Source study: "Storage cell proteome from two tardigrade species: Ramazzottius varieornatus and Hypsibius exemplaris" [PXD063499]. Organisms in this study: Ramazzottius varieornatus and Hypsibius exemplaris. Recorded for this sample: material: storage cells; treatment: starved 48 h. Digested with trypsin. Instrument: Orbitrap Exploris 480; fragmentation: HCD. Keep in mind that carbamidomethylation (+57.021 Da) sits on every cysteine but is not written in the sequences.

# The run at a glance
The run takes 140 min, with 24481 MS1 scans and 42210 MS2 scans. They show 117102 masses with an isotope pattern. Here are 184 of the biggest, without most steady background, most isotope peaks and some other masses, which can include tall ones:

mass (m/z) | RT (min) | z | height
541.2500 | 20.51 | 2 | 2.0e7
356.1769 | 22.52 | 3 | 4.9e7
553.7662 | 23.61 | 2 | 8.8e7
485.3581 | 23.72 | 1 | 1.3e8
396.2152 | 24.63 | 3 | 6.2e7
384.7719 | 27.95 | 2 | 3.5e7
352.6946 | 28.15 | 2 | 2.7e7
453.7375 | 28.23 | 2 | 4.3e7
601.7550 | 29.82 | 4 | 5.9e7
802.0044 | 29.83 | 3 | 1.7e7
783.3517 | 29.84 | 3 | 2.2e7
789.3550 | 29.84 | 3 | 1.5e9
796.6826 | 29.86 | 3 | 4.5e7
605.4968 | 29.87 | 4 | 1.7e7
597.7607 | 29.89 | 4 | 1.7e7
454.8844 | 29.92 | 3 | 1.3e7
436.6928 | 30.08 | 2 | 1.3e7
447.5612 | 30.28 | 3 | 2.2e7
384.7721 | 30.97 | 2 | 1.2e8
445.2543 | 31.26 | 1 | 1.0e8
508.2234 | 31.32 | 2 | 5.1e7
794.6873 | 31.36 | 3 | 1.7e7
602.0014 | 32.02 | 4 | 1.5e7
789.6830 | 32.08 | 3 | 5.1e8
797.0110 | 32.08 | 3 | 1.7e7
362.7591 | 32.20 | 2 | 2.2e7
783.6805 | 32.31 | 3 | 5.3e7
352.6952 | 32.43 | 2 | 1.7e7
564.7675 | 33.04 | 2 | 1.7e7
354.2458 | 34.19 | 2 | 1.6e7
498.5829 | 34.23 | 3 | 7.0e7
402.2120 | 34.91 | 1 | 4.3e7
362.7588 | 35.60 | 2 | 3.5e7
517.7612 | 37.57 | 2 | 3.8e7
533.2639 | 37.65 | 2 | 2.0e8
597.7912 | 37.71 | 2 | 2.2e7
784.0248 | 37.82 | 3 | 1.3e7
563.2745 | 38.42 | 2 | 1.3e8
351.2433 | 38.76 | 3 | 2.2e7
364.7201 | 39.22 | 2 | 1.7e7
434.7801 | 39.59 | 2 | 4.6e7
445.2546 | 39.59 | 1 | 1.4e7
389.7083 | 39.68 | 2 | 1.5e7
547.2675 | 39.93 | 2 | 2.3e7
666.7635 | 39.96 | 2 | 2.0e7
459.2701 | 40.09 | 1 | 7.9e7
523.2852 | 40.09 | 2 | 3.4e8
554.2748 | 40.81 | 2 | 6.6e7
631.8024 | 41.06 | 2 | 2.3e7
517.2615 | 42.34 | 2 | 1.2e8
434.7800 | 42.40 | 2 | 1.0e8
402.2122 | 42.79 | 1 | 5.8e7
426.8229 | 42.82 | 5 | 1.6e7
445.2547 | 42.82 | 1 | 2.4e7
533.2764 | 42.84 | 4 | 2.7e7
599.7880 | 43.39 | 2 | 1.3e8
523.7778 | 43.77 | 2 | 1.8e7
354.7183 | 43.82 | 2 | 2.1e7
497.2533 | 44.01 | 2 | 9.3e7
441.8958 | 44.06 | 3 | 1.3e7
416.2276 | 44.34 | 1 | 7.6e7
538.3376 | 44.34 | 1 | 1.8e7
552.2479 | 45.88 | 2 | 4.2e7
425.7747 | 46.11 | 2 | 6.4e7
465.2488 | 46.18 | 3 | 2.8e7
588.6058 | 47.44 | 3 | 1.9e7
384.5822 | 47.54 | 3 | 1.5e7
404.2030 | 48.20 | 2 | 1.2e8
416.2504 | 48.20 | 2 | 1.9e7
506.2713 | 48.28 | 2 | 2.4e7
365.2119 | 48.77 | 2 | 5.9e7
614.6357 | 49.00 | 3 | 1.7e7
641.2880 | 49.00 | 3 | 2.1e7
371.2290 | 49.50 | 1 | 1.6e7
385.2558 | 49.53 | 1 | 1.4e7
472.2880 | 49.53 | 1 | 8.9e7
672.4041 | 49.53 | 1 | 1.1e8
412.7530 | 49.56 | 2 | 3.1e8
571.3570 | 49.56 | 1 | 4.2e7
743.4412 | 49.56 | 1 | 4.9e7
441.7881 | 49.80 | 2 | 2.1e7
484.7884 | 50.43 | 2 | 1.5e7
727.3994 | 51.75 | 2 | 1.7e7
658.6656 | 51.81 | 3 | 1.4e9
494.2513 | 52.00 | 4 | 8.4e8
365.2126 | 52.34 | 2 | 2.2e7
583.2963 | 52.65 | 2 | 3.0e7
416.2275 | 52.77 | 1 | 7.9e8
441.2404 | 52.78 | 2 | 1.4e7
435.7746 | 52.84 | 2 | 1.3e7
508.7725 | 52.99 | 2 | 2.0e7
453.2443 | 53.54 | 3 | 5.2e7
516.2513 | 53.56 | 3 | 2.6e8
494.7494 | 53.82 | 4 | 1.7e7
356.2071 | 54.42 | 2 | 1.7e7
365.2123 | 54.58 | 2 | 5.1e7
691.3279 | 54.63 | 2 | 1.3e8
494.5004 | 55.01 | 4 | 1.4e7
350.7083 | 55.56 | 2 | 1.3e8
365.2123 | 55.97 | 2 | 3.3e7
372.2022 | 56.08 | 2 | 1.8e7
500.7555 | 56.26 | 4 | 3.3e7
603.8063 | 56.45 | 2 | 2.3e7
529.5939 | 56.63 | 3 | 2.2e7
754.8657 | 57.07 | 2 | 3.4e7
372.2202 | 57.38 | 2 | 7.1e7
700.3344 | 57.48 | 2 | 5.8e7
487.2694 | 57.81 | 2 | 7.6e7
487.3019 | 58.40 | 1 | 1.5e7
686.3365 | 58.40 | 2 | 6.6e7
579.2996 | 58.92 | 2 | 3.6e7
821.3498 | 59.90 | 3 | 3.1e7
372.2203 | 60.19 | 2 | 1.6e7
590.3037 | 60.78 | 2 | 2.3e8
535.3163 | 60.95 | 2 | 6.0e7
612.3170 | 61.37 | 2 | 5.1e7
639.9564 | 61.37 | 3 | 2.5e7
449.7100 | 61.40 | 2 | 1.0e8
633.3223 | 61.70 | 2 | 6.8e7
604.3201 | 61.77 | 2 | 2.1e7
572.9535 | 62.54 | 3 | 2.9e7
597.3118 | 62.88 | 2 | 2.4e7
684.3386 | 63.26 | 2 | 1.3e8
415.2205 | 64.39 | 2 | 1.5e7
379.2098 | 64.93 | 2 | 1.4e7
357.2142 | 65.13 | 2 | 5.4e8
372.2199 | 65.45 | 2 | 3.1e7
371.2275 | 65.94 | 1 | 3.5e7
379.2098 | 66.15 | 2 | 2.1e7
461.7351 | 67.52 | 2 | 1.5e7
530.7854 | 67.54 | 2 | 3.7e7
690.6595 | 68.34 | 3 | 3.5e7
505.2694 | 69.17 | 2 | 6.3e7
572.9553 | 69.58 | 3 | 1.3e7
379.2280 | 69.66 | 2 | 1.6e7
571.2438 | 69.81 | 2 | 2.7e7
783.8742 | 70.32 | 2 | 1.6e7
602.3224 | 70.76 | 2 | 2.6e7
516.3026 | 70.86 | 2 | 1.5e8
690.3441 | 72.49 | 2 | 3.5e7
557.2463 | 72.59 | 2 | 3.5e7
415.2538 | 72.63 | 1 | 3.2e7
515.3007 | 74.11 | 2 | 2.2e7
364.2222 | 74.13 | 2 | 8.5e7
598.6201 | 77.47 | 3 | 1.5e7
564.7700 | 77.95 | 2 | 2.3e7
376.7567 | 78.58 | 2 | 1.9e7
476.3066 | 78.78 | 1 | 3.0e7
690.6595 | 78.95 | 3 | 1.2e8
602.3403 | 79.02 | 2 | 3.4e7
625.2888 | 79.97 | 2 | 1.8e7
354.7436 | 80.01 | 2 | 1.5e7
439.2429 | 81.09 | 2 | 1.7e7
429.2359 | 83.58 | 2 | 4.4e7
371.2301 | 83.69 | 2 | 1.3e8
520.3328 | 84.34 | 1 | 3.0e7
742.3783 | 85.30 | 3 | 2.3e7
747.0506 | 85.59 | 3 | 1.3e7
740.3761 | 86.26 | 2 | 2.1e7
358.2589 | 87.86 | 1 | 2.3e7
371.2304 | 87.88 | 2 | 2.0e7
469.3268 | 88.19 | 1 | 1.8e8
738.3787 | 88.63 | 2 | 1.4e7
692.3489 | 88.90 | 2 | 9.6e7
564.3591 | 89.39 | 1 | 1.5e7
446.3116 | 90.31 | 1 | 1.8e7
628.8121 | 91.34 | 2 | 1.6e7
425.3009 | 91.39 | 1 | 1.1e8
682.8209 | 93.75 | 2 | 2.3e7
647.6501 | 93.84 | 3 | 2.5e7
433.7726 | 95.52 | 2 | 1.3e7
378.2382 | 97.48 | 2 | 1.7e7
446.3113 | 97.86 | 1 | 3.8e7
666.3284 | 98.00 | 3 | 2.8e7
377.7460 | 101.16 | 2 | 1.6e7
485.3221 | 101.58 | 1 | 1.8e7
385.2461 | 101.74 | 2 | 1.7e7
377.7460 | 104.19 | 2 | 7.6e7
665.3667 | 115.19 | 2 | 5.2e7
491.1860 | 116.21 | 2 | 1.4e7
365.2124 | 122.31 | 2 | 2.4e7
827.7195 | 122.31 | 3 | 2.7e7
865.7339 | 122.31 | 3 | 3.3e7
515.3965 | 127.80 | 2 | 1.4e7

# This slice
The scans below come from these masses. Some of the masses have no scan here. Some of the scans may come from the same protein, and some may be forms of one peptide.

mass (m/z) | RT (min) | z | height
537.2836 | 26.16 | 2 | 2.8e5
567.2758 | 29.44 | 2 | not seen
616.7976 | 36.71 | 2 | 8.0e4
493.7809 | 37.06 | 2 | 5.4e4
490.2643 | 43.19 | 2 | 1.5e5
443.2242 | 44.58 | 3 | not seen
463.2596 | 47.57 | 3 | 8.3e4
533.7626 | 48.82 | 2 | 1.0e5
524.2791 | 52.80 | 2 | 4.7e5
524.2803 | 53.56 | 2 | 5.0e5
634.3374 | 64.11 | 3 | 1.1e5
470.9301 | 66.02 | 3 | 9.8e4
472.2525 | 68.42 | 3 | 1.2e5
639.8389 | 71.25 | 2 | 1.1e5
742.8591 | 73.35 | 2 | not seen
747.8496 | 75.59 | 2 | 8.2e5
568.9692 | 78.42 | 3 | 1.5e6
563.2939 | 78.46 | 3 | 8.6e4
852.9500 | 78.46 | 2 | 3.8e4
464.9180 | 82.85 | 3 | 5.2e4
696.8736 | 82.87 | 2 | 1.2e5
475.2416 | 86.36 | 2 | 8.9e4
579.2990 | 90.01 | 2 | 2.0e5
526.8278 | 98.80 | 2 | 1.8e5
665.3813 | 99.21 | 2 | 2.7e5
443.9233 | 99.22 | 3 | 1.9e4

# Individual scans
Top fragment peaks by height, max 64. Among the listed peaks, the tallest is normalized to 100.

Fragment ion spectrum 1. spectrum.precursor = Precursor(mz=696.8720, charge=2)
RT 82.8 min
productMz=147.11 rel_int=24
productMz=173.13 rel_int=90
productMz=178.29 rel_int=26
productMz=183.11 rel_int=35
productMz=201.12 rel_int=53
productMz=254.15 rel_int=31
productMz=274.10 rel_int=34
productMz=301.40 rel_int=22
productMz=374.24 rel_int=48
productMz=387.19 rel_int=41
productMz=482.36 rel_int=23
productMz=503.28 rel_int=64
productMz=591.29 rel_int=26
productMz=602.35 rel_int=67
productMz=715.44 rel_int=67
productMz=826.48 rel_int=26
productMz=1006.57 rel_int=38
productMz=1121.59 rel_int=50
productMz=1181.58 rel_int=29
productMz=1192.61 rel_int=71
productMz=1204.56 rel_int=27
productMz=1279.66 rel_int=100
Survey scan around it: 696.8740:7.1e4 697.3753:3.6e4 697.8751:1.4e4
Matches: {"ISADYQLVENLK": 0.99}
Source protein: Serpin B8 (BV898_06176, A0A1W0WXG7)
Matched peaks:
1279.66 → y11
173.13 → a2
1192.61 → y10
602.35 → y5
715.44 → y6
503.28 → y4
201.12 → b2
1121.59 → y9
374.24 → y3
387.19 → b4
1006.57 → y8
183.11 → b2-H2O
274.10 → internal SAD
254.15 → b3-H2O
826.48 → y7-NH3
147.11 → y1

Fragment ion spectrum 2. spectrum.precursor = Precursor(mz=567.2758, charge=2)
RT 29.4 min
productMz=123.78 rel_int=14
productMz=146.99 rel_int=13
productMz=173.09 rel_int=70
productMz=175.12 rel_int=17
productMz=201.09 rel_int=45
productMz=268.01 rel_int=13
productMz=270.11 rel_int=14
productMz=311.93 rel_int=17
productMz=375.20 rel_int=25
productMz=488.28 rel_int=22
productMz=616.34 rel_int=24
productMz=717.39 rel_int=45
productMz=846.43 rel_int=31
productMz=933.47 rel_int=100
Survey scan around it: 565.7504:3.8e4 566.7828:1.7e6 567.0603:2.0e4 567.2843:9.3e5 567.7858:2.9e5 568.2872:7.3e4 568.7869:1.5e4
Matches: {"AESETQIAER": 0.99}
Source protein: Laminin subunit beta-1 (BV898_01277, A0A1W0XCD3)
Matched peaks:
933.47 → y8
173.09 → a2
201.09 → b2
717.39 → y6
846.43 → y7
375.20 → y3
616.34 → y5
488.28 → y4
175.12 → y1
270.11 → b3-H2O

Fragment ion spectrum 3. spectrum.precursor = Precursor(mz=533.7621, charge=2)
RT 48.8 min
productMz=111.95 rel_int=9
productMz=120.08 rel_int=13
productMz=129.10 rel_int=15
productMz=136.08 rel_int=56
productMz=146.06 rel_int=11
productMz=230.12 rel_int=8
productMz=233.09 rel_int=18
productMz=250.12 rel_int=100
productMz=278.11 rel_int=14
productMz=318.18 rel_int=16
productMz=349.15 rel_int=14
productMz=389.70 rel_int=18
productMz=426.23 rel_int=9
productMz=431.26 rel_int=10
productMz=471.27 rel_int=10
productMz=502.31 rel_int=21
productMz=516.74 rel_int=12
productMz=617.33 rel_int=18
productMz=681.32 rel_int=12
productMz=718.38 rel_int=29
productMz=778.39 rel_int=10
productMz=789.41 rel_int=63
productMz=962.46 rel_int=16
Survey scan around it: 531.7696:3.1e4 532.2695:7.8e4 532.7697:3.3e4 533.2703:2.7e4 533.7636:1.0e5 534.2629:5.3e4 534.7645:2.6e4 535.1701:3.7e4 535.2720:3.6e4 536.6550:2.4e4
Matches: {"NYATDALGNK": 0.99}
Source protein: EGF-like domain-containing protein (BV898_14751, A0A9X6NCR1)
Matched peaks:
250.12 → a2
789.41 → y8
136.08 → immonium Y
718.38 → y7
502.31 → y5
617.33 → y6
318.18 → y3
129.10 → y1-H2O
349.15 → b3
278.11 → b2
431.26 → y4

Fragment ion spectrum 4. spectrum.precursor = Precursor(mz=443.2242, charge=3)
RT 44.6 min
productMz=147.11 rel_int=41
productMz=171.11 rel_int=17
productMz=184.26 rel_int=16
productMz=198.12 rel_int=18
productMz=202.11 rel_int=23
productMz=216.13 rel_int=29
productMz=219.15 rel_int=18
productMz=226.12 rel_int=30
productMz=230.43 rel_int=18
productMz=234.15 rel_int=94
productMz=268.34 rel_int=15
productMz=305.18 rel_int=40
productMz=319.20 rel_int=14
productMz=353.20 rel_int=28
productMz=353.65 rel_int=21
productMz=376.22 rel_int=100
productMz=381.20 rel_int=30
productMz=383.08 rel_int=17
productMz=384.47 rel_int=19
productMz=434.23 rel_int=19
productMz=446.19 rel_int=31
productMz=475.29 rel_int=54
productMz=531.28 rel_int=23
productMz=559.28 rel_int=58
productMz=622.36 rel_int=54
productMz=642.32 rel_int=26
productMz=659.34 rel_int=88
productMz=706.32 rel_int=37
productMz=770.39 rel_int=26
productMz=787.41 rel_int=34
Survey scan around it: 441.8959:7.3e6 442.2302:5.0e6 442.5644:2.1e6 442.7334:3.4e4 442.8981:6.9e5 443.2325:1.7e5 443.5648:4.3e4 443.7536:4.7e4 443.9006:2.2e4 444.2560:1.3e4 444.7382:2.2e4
Matches: {"SKDDIM(+15.99)FVAASK": 0.99}
Source protein: Eukaryotic translation initiation factor 3 subunit I (BV898_06729, A0A1W0WVS9)
Matched peaks:
376.22 → y4
234.15 → y2
559.28 → b5
622.36 → y6
475.29 → y5
147.11 → y1
305.18 → y3
706.32 → b6
446.19 → b4
216.13 → b2
531.28 → a5
353.65 → b6^2+
198.12 → b2-H2O
171.11 → internal VA

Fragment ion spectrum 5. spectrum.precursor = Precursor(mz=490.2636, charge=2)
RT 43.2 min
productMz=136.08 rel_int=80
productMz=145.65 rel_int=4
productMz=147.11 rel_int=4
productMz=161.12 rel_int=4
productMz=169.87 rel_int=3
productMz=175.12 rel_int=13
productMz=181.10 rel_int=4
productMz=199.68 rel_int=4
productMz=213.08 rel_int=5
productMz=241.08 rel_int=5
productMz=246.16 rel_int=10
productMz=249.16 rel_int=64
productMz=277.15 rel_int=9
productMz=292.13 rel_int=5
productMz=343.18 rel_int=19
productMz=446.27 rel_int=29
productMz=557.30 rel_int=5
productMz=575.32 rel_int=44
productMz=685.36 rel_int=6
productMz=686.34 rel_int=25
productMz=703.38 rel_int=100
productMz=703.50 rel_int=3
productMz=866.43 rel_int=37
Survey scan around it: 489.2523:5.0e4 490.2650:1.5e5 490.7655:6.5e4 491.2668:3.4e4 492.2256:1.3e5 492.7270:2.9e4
Matches: {"LYQESLAR": 0.98}
Source protein: RING-type E3 ubiquitin transferase (BV898_02206, A0A1W0X8L0)
Matched peaks:
703.38 → y6
136.08 → immonium Y
249.16 → a2
575.32 → y5
866.43 → y7
446.27 → y4
686.34 → y6-NH3
343.18 → y6-H2O^2+
175.12 → y1
246.16 → y2
277.15 → b2
685.36 → y6-H2O
292.13 → internal YQ
557.30 → y5-H2O

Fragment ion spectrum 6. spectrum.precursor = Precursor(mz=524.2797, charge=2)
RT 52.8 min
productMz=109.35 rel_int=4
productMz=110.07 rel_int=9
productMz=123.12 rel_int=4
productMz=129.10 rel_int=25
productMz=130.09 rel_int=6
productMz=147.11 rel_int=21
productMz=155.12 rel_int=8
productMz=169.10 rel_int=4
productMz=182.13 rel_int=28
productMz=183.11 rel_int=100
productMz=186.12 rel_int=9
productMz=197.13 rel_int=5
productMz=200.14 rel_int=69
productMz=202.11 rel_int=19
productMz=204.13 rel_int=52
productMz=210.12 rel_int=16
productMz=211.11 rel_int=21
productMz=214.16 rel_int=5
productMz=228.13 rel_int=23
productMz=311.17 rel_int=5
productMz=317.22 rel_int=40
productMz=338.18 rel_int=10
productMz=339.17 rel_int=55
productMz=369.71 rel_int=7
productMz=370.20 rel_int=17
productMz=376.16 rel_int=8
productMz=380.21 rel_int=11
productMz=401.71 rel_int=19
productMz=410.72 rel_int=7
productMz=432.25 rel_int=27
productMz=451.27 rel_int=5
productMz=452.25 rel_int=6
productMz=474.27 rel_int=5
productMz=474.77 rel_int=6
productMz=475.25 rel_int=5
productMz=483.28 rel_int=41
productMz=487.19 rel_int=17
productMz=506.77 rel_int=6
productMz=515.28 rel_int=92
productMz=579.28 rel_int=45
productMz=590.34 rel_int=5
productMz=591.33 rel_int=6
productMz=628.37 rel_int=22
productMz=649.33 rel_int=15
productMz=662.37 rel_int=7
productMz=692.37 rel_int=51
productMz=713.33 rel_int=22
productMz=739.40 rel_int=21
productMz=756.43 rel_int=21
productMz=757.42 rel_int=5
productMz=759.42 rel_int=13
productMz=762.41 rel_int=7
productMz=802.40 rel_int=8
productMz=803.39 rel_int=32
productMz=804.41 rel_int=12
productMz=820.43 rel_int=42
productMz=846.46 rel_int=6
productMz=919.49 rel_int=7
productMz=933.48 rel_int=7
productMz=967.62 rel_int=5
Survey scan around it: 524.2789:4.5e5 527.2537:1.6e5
Matches: {"QVQLM(+15.99)DLGK": 0.99}
Source protein: Serpin B8 (BV898_06176, A0A1W0WXG7)
Matched peaks:
515.28 → p-H2O^2+
200.14 → a2
339.17 → b3-NH3
204.13 → y2
692.37 → y6
579.28 → y5
820.43 → y7
317.22 → y3
803.39 → y7-NH3
432.25 → y4
129.10 → y1-H2O
228.13 → b2
628.37 → y6-CH4SO
713.33 → b6-H2O
756.43 → y7-CH4SO
211.11 → b2-NH3
147.11 → y1
401.71 → y7-H2O^2+
210.12 → b2-H2O
338.18 → b3-H2O
186.12 → y2-H2O
376.16 → internal LM(+15.99)D
919.49 → y8
410.72 → y7^2+
452.25 → b4-NH3
130.09 → y1-NH3
451.27 → b4-H2O

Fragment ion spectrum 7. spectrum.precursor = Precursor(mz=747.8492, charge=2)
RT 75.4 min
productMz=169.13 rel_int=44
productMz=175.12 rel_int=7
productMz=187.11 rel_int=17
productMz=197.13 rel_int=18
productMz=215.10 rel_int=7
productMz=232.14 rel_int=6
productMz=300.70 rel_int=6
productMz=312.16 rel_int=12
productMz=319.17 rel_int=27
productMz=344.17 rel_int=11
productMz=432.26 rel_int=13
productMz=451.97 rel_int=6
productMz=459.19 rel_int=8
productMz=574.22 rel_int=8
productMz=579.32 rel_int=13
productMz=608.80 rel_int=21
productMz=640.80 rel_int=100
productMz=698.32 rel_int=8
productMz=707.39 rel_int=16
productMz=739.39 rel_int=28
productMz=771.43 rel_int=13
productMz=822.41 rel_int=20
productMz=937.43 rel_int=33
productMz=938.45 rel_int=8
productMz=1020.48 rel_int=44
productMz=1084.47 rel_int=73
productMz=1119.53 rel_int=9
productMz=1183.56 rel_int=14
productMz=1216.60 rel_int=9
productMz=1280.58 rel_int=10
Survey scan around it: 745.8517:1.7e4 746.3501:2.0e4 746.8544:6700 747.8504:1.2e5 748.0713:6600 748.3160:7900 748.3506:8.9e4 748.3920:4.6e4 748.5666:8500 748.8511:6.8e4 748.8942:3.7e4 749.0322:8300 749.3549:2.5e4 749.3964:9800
Matches: {"VDPVM(+15.99)DDQFLSGR": 0.99}
Source protein: 40S ribosomal protein S8 (BV898_16561, A0A9X6RLE2)
Matched peaks:
640.80 → y11^2+
1084.47 → y9
1020.48 → y9-CH4SO
169.13 → internal PV-CO
937.43 → y8
319.17 → y3
608.80 → y11-CH4SO^2+
822.41 → y7
197.13 → internal PV
187.11 → a2
707.39 → y6
1183.56 → y10
432.26 → y4
579.32 → y5
312.16 → b3
1280.58 → y11
459.19 → internal DPVM(+15.99)
698.32 → y12^2+
574.22 → internal PVM(+15.99)DD
215.10 → b2
175.12 → y1
232.14 → y2

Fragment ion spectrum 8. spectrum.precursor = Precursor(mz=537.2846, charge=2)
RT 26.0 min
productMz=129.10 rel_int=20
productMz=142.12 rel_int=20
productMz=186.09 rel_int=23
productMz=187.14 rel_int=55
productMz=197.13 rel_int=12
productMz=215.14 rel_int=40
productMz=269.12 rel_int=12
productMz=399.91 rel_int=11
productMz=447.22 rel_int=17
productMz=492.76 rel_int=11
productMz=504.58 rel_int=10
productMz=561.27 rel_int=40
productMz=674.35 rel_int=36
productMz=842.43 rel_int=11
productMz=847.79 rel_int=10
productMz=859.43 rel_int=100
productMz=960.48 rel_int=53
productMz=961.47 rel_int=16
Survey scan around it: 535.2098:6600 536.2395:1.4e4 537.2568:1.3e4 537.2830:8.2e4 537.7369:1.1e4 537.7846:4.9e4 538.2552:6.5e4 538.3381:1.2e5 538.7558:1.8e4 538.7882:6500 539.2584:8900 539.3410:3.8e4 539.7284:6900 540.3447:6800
Matches: {"LTGQINEGNK": 0.99}
Source protein: HSP20-7 (RvY_13475-1, A0A1D1VPU4, Ramazzottius varieornatus)
Matched peaks:
859.43 → y8
187.14 → a2
960.48 → y9
561.27 → y5
215.14 → b2
674.35 → y6
186.09 → internal GQ
129.10 → y1-H2O
447.22 → y4
197.13 → b2-H2O

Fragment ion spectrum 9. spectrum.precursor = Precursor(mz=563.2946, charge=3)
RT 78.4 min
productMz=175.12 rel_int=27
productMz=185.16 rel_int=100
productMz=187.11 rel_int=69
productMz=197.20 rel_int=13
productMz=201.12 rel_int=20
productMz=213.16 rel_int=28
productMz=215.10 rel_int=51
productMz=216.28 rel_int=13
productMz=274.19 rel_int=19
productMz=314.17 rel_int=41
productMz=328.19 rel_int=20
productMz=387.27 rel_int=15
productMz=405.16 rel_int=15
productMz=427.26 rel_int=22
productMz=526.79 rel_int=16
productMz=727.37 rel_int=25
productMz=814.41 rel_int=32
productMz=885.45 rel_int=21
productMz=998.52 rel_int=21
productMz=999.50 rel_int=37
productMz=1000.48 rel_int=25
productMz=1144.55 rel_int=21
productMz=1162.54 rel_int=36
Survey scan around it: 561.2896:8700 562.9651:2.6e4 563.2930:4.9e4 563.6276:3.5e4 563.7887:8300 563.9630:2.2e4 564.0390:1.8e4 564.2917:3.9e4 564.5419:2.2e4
Matches: {"IVDVVYNASN(-17.03)NELVR": 0.35, "IVDVVYNASNN(-17.03)ELVR": 0.35}
Source protein: 40S ribosomal protein S8 (BV898_16561, A0A9X6RLE2), if the peptide is right
Matched peaks for the first candidate:
185.16 → a2
187.11 → internal VD-CO
215.10 → internal VD
314.17 → internal VDV
999.50 → y9
1162.54 → y10
814.41 → y7
213.16 → b2
175.12 → y1
727.37 → y6
427.26 → b4
1144.55 → y10-H2O
885.45 → y8
328.19 → b3
274.19 → y2
387.27 → y3

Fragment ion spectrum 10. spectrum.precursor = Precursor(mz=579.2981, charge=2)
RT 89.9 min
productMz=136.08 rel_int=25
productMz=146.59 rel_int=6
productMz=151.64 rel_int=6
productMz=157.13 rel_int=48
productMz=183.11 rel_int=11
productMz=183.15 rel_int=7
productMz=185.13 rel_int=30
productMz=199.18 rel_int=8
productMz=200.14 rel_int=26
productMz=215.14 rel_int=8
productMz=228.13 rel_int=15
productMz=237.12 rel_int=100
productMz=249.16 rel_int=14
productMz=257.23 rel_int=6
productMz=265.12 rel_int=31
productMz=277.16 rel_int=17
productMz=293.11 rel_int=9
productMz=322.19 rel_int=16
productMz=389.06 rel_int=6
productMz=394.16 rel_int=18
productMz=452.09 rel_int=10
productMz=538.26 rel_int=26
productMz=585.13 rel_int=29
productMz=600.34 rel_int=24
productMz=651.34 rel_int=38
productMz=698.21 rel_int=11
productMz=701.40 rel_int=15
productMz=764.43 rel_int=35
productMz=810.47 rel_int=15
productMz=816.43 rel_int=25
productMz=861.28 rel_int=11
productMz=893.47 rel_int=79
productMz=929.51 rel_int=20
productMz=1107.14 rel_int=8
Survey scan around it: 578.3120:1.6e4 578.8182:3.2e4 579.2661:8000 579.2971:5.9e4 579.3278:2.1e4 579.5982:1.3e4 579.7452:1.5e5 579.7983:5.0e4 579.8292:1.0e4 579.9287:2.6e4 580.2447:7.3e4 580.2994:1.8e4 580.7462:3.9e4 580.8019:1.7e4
Matches: {"TYEILSEFR": 0.90}
Source protein: Serpin B8 (BV898_06176, A0A1W0WXG7)
Matched peaks:
237.12 → a2
893.47 → y7
651.34 → y5
764.43 → y6
265.12 → b2
538.26 → y4
136.08 → immonium Y
394.16 → b3
322.19 → y2
293.11 → internal YE

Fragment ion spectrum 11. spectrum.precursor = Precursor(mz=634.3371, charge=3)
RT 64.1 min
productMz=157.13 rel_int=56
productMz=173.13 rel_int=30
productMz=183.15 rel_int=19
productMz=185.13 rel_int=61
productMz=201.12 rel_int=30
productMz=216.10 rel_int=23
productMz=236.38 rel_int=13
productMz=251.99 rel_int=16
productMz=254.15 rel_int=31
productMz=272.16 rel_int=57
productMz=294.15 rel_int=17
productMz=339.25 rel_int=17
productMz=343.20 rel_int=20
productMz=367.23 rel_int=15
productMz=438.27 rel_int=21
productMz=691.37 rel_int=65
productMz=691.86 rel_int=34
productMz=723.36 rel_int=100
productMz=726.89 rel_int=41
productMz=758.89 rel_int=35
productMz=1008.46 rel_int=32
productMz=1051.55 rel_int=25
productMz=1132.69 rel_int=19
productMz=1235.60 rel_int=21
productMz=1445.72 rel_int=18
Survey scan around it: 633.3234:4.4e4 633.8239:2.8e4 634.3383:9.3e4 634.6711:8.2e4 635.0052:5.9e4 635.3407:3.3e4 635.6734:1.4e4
Matches: {"LASLAPLGVAHTNYQAM(+15.99)K": 0.90}
Source protein: Cytochrome P450 2J6 (BV898_12468, A0A1W0WDH1)
Matched peaks:
723.36 → y13^2+
691.37 → y13-CH4SO^2+
185.13 → b2
272.16 → b3
157.13 → a2
726.89 → y14-CH4SO^2+
758.89 → y14^2+
1008.46 → y8
254.15 → b3-H2O
201.12 → internal SL
173.13 → internal SL-CO
216.10 → internal TN
1235.60 → y11
438.27 → b5-H2O
343.20 → internal ASLA
1445.72 → y13
294.15 → y2
367.23 → b4-H2O

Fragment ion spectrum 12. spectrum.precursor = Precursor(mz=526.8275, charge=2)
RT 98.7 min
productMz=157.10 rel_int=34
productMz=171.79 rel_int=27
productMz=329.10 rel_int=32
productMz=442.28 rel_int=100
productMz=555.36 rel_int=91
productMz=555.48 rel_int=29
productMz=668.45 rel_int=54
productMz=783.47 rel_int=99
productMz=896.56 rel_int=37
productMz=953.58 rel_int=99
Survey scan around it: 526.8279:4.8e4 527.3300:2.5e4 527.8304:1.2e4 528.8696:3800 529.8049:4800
Matches: {"VGLDLLGPIR": 0.99}
Source protein: RING-type E3 ubiquitin transferase (BV898_02206, A0A1W0X8L0)
Matched peaks:
442.28 → y4
953.58 → y9
783.47 → y7
555.36 → y5
668.45 → y6
896.56 → y8
157.10 → b2

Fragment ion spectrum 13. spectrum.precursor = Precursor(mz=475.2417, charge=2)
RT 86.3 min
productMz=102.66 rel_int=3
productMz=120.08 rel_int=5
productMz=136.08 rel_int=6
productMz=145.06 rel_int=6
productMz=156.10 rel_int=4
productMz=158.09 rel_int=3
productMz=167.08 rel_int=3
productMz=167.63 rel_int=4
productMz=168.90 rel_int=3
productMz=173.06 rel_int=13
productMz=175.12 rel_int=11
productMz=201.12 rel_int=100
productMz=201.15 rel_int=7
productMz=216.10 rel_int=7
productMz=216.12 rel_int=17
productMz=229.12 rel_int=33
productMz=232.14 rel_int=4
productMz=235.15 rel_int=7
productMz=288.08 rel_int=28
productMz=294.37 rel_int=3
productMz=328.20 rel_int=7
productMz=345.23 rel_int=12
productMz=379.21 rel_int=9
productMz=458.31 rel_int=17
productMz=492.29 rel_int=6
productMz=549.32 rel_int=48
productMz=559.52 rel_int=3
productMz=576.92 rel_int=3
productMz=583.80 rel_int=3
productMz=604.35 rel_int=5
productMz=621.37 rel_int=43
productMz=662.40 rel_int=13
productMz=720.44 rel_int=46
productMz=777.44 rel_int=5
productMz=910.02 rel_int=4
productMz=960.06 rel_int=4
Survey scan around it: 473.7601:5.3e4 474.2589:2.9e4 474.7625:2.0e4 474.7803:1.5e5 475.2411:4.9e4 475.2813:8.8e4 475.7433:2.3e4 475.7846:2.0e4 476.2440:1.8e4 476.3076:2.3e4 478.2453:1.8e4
Matches: {"DGDLGLFGR": 0.99}
Source protein: peptidylprolyl isomerase (BV898_00159, A0A1W0XEX1)
Matched peaks:
549.32 → y5
288.08 → b3
173.06 → b2
662.40 → y6
175.12 → y1
379.21 → y3
492.29 → y4
145.06 → a2
120.08 → immonium F
777.44 → y7
232.14 → y2
158.09 → y1-NH3

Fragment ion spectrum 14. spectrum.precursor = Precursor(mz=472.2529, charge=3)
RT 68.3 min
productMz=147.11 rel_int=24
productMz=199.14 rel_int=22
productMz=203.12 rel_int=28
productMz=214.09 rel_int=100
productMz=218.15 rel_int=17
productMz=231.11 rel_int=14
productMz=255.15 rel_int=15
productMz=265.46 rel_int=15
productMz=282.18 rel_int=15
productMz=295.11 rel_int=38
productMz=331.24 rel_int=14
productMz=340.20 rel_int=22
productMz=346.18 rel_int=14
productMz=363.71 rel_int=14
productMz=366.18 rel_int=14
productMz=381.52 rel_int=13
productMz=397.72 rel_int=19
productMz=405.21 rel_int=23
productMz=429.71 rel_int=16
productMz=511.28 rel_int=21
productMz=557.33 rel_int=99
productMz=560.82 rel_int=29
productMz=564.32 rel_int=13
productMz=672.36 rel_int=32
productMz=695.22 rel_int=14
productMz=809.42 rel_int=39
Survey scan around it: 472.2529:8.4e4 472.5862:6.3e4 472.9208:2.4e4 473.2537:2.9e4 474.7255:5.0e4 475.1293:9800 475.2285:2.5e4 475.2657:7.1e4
Matches: {"FM(+15.99)VVLHDPELAK": 0.99}
Source protein: Cytochrome P450 2J6 (BV898_12468, A0A1W0WDH1)
Matched peaks:
557.33 → y5
809.42 → y7
295.11 → b2
672.36 → y6
560.82 → y10^2+
147.11 → y1
405.21 → y7^2+
199.14 → internal VV
511.28 → y9^2+
218.15 → y2
429.71 → b7^2+
346.18 → internal M(+15.99)VV
366.18 → internal LHD
231.11 → b2-CH4SO

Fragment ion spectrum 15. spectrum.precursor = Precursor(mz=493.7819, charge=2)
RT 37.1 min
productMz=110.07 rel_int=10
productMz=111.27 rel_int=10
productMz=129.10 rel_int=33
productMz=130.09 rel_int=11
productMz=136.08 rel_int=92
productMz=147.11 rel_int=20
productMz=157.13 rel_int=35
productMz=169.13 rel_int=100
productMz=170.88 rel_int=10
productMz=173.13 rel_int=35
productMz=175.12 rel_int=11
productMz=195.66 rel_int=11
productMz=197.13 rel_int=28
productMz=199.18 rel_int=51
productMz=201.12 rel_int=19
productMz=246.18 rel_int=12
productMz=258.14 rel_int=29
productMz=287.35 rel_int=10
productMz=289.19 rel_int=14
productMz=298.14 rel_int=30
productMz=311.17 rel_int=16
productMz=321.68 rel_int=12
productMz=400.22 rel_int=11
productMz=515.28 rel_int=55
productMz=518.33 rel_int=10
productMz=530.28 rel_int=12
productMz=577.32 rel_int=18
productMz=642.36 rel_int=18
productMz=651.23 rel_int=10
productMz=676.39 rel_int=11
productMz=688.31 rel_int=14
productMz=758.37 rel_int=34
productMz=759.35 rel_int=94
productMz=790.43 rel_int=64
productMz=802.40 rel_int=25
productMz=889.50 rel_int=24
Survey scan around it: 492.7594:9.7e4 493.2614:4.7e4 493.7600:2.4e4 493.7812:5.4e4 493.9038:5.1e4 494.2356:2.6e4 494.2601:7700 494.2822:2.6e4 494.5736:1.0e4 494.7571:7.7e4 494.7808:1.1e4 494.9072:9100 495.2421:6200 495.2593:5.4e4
Matches: unknown

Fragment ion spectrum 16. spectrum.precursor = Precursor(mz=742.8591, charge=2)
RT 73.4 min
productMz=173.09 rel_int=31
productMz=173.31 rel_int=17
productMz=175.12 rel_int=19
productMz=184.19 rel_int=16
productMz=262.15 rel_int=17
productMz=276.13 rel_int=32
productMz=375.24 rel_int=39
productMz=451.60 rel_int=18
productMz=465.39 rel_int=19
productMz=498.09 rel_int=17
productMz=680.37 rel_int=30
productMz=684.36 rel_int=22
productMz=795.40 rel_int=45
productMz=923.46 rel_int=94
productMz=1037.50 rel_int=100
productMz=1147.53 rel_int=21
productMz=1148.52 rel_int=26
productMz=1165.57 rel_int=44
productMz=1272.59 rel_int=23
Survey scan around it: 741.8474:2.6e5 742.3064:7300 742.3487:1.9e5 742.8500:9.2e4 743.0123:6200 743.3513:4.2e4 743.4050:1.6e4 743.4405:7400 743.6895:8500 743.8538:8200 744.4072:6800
Matches: {"TAFQNGADFSAISR": 0.99}
Source protein: Serpin B8 (BV898_06176, A0A1W0WXG7)
Matched peaks:
1037.50 → y10
923.46 → y9
795.40 → y7
1165.57 → y11
375.24 → y3
276.13 → internal FQ
173.09 → b2
680.37 → y6
175.12 → y1
262.15 → y2

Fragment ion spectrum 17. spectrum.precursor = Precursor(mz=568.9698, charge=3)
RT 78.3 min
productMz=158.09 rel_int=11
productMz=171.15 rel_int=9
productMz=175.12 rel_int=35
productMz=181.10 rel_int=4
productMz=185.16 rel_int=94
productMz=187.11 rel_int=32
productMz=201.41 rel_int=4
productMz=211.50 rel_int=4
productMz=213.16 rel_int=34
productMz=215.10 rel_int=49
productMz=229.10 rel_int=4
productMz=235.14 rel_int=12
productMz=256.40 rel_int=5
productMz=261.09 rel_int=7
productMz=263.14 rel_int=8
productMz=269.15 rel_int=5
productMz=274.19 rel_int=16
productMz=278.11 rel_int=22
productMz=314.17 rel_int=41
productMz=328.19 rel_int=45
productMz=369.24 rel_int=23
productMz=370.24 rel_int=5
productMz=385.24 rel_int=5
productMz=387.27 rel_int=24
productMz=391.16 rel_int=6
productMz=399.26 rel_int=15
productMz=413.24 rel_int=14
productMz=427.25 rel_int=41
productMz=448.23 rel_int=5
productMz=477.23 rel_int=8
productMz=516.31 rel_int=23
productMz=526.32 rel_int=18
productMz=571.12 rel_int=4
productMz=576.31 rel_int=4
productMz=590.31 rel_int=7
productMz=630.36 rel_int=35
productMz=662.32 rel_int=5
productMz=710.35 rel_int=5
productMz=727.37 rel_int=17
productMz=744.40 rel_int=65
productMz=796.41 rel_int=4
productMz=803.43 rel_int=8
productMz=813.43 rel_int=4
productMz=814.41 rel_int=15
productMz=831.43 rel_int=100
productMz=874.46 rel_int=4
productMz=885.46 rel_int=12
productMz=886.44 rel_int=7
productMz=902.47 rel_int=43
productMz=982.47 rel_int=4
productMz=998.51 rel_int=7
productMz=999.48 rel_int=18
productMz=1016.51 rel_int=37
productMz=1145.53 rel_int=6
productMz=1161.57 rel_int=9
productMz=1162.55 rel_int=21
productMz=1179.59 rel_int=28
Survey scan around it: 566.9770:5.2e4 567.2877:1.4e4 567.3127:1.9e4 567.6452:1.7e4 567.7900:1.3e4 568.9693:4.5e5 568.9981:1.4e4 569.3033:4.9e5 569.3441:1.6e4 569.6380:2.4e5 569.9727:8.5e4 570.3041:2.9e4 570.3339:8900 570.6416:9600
Matches: {"IVDVVYNASNNELVR": 0.99}
Source protein: 40S ribosomal protein S8 (BV898_16561, A0A9X6RLE2)
Matched peaks:
831.43 → y7
185.16 → a2
744.40 → y6
215.10 → internal VD
328.19 → b3
902.47 → y8
314.17 → internal VDV
427.25 → b4
1016.51 → y9
175.12 → y1
630.36 → y5
213.16 → b2
187.11 → internal VD-CO
387.27 → y3
516.31 → y4
278.11 → internal YN
1162.55 → y10-NH3
999.48 → y9-NH3
526.32 → b5
727.37 → y6-NH3
274.19 → y2
814.41 → y7-NH3
399.26 → a4
413.24 → internal VDVV
235.14 → internal VY-CO
158.09 → y1-NH3
1161.57 → y10-H2O
803.43 → b7
263.14 → internal VY
477.23 → internal DVVY
998.51 → y9-H2O
370.24 → y3-NH3
874.46 → b8
813.43 → y7-H2O
796.41 → y14^2+

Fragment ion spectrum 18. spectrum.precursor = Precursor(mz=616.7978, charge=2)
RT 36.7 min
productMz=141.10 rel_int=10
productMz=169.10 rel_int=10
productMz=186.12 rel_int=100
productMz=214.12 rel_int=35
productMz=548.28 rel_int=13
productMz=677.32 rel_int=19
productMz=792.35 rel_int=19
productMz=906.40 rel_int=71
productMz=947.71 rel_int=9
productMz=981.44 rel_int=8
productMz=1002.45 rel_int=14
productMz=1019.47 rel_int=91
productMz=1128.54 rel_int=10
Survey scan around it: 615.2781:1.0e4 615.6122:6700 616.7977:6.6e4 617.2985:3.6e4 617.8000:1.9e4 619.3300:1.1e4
Matches: {"NVLNDENTTGR": 0.99}
Source protein: Cytochrome P450 2J6 (BV898_12468, A0A1W0WDH1)
Matched peaks:
186.12 → a2
1019.47 → y9
906.40 → y8
214.12 → b2
792.35 → y7
677.32 → y6
1002.45 → y9-NH3
548.28 → y5

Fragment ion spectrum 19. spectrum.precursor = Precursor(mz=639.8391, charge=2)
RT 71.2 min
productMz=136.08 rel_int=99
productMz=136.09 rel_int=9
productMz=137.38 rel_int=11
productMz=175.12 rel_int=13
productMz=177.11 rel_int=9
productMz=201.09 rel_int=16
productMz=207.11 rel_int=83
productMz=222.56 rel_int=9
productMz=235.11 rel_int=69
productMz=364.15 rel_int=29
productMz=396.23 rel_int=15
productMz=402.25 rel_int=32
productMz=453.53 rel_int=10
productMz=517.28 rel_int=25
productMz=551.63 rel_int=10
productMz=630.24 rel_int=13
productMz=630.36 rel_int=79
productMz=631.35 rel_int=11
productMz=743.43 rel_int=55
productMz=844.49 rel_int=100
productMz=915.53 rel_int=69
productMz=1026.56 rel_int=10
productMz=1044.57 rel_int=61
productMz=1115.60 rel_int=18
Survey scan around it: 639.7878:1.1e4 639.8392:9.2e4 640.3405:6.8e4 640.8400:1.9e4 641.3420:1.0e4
Matches: {"YAEATILDVQR": 0.99}
Source protein: Cytochrome P450 2J6 (BV898_12468, A0A1W0WDH1)
Matched peaks:
844.49 → y7
136.08 → immonium Y
207.11 → a2
630.36 → y5
915.53 → y8
235.11 → b2
1044.57 → y9
743.43 → y6
402.25 → y3
364.15 → b3
517.28 → y4
1115.60 → y10
201.09 → internal AE
175.12 → y1
1026.56 → y9-H2O

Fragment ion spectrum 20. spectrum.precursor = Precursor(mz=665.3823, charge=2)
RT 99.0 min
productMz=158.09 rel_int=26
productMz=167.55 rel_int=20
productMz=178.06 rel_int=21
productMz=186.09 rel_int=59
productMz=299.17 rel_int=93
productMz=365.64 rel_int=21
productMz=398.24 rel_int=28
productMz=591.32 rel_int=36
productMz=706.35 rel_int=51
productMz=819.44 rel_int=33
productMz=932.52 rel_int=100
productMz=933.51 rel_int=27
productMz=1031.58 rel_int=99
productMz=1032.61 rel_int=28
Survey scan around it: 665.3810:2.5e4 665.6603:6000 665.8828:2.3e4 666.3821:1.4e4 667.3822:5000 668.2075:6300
Matches: {"NAIVLIDATPFR": 0.99}
Source protein: 40S ribosomal protein S8 (BV898_16561, A0A9X6RLE2)
Matched peaks:
932.52 → y8
1031.58 → y9
299.17 → b3
186.09 → b2
706.35 → y6
591.32 → y5
819.44 → y7
398.24 → b4
158.09 → a2

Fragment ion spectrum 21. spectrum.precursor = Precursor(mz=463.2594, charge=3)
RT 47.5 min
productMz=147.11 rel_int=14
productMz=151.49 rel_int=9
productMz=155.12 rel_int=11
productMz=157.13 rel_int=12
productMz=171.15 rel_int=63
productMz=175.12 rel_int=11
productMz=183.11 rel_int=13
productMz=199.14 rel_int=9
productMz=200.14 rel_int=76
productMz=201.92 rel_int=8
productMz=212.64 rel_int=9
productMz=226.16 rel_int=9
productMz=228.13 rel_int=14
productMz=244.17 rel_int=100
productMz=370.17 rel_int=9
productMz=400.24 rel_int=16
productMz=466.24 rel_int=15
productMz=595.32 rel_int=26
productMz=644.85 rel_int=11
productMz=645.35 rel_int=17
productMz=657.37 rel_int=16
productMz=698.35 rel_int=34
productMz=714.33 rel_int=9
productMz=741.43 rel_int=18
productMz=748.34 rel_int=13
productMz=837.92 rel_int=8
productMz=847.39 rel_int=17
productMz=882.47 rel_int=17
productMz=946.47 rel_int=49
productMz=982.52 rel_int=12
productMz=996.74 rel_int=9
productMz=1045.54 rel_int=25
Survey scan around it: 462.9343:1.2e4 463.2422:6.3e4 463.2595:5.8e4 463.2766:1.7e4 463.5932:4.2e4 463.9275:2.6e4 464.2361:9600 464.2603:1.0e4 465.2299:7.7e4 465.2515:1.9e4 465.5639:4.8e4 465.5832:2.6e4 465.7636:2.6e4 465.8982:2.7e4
Matches: {"VVM(+15.99)ELRSDVVPK": 0.99}
Source protein: Peptidyl-prolyl cis-trans isomerase (RvY_17896-1, A0A1D1W9H5, Ramazzottius varieornatus)
Matched peaks:
244.17 → y2
171.15 → a2
946.47 → b8
595.32 → y10^2+
1045.54 → b9
645.35 → y11^2+ isotope
882.47 → b8-CH4SO
147.11 → y1
644.85 → y11^2+
199.14 → b2
226.16 → y2-H2O

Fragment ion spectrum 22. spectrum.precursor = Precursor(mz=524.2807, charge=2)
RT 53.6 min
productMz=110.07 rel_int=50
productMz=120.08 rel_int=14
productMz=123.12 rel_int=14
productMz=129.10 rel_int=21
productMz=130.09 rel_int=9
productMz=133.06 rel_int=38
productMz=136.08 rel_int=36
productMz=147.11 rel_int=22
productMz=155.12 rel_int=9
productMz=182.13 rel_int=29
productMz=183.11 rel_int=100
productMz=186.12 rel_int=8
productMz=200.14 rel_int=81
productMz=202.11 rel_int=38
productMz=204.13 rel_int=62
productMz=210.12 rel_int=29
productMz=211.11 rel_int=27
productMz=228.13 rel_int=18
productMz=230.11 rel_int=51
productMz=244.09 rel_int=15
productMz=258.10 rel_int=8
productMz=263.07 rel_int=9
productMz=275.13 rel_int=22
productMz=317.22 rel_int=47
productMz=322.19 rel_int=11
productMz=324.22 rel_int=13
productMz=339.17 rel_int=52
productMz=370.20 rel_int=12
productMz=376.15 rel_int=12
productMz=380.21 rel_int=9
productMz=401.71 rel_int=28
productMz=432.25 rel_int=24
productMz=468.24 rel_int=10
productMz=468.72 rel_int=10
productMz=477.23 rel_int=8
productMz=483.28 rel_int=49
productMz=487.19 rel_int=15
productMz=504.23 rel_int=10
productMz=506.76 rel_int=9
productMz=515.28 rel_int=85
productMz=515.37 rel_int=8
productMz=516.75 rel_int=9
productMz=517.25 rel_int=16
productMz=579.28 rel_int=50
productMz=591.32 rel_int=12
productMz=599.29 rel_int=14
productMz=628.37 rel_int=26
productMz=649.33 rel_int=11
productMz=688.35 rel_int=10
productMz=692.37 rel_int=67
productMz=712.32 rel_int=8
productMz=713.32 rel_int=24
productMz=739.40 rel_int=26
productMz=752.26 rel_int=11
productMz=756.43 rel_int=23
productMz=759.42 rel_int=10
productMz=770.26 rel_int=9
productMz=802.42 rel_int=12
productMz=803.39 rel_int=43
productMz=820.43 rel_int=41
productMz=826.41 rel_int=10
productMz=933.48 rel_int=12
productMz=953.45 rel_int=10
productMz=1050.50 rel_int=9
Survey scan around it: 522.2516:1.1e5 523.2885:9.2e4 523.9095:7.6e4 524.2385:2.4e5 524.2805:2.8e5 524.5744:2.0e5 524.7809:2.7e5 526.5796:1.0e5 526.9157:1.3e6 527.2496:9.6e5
Same precursor as scan 6. The peaks in common include scan 6's b2, y1, y2, y3, y4, y5, y6 and y7.
Matches: {"QVQLM(+15.99)DLGK": 0.99}
Source protein: Serpin B8 (BV898_06176, A0A1W0WXG7)
Matched peaks:
515.28 → p-H2O^2+
200.14 → a2
692.37 → y6
204.13 → y2
339.17 → b3-NH3
579.28 → y5
317.22 → y3
803.39 → y7-NH3
820.43 → y7
210.12 → b2-H2O
401.71 → y7-H2O^2+
211.11 → b2-NH3
628.37 → y6-CH4SO
432.25 → y4
713.32 → b6-H2O
756.43 → y7-CH4SO
147.11 → y1
129.10 → y1-H2O
228.13 → b2
599.29 → b5-NH3
802.42 → y7-H2O
376.15 → internal LM(+15.99)D
826.41 → b7-H2O
263.07 → internal M(+15.99)D
130.09 → y1-NH3
186.12 → y2-H2O

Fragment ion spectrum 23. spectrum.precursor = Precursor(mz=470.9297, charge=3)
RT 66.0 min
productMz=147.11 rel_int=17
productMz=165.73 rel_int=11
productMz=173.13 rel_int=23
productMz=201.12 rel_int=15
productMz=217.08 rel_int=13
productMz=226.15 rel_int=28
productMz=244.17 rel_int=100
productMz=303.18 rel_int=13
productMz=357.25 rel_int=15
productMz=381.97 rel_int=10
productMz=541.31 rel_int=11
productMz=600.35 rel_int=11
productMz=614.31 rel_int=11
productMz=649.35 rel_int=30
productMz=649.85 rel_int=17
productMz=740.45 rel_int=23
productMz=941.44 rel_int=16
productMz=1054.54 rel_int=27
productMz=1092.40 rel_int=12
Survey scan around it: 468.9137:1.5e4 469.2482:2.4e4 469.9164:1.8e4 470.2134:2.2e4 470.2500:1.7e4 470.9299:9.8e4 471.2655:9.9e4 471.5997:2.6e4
Matches: {"LSENQVHVFLPK": 0.99}
Source protein: Serpin B8 (BV898_06176, A0A1W0WXG7)
Matched peaks:
244.17 → y2
649.35 → y11^2+
226.15 → y2-H2O
1054.54 → b9
740.45 → y6
173.13 → a2
147.11 → y1
201.12 → b2
357.25 → y3
217.08 → internal SE
541.31 → y9^2+

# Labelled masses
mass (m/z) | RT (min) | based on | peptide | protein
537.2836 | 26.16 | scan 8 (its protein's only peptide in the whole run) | LTGQINEGNK | HSP20-7 (A0A1D1VPU4) (rests on one peptide)
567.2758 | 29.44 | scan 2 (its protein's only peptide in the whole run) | AESETQIAER | Laminin subunit beta-1 (A0A1W0XCD3) (rests on one peptide)
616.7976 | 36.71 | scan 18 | NVLNDENTTGR | Cytochrome P450 2J6 (A0A1W0WDH1)
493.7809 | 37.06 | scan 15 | not assigned | -
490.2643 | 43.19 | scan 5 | LYQESLAR | RING-type E3 ubiquitin transferase (A0A1W0X8L0)
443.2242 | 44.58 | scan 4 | SKDDIM(+15.99)FVAASK | Eukaryotic translation initiation factor 3 subunit I (A0A1W0WVS9)
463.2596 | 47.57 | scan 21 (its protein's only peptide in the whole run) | VVM(+15.99)ELRSDVVPK | Peptidyl-prolyl cis-trans isomerase (A0A1D1W9H5) (rests on one peptide)
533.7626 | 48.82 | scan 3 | NYATDALGNK | EGF-like domain-containing protein (A0A9X6NCR1)
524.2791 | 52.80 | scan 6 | QVQLM(+15.99)DLGK | Serpin B8 (A0A1W0WXG7)
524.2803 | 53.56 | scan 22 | QVQLM(+15.99)DLGK | Serpin B8 (A0A1W0WXG7)
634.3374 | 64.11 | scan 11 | LASLAPLGVAHTNYQAM(+15.99)K | Cytochrome P450 2J6 (A0A1W0WDH1)
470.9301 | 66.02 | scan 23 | LSENQVHVFLPK | Serpin B8 (A0A1W0WXG7)
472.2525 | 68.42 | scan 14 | FM(+15.99)VVLHDPELAK | Cytochrome P450 2J6 (A0A1W0WDH1)
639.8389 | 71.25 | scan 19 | YAEATILDVQR | Cytochrome P450 2J6 (A0A1W0WDH1)
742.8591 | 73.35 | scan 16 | TAFQNGADFSAISR | Serpin B8 (A0A1W0WXG7)
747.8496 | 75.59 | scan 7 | VDPVM(+15.99)DDQFLSGR | 40S ribosomal protein S8 (A0A9X6RLE2)
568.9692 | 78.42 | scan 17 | IVDVVYNASNNELVR | 40S ribosomal protein S8 (A0A9X6RLE2)
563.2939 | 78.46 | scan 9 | IVDVVYNASN(-17.03)NELVR (only a guess) | 40S ribosomal protein S8 (A0A9X6RLE2), if the peptide is right
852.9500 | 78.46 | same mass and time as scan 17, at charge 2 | IVDVVYNASNNELVR | 40S ribosomal protein S8 (A0A9X6RLE2)
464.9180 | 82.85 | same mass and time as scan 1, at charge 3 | ISADYQLVENLK | Serpin B8 (A0A1W0WXG7)
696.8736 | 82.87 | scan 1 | ISADYQLVENLK | Serpin B8 (A0A1W0WXG7)
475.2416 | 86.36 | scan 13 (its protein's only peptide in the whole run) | DGDLGLFGR | peptidylprolyl isomerase (A0A1W0XEX1) (rests on one peptide)
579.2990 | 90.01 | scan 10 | TYEILSEFR | Serpin B8 (A0A1W0WXG7)
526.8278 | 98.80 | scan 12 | VGLDLLGPIR | RING-type E3 ubiquitin transferase (A0A1W0X8L0)
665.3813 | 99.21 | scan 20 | NAIVLIDATPFR | 40S ribosomal protein S8 (A0A9X6RLE2)
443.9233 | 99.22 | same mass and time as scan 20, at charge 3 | NAIVLIDATPFR | 40S ribosomal protein S8 (A0A9X6RLE2)

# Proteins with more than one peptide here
- Scans 1, 6, 10, 16, 22 and 23: 5 peptides of Serpin B8 (BV898_06176, A0A1W0WXG7). These scans cover residues 114-122, 211-219, 277-288, 291-302 and 308-321 of its 399 residues.
- Scans 5 and 12: 2 peptides of RING-type E3 ubiquitin transferase (BV898_02206, A0A1W0X8L0). These scans cover residues 210-217 and 367-376 of its 968 residues.
- Scans 7, 17 and 20: 3 peptides of 40S ribosomal protein S8 (BV898_16561, A0A9X6RLE2). These scans cover residues 78-92, 99-110 and 158-170 of its 208 residues. Scan 9 may belong here too.
- Scans 11, 14, 18 and 19: 4 peptides of Cytochrome P450 2J6 (BV898_12468, A0A1W0WDH1). These scans cover residues 72-94 and 355-383 of its 498 residues.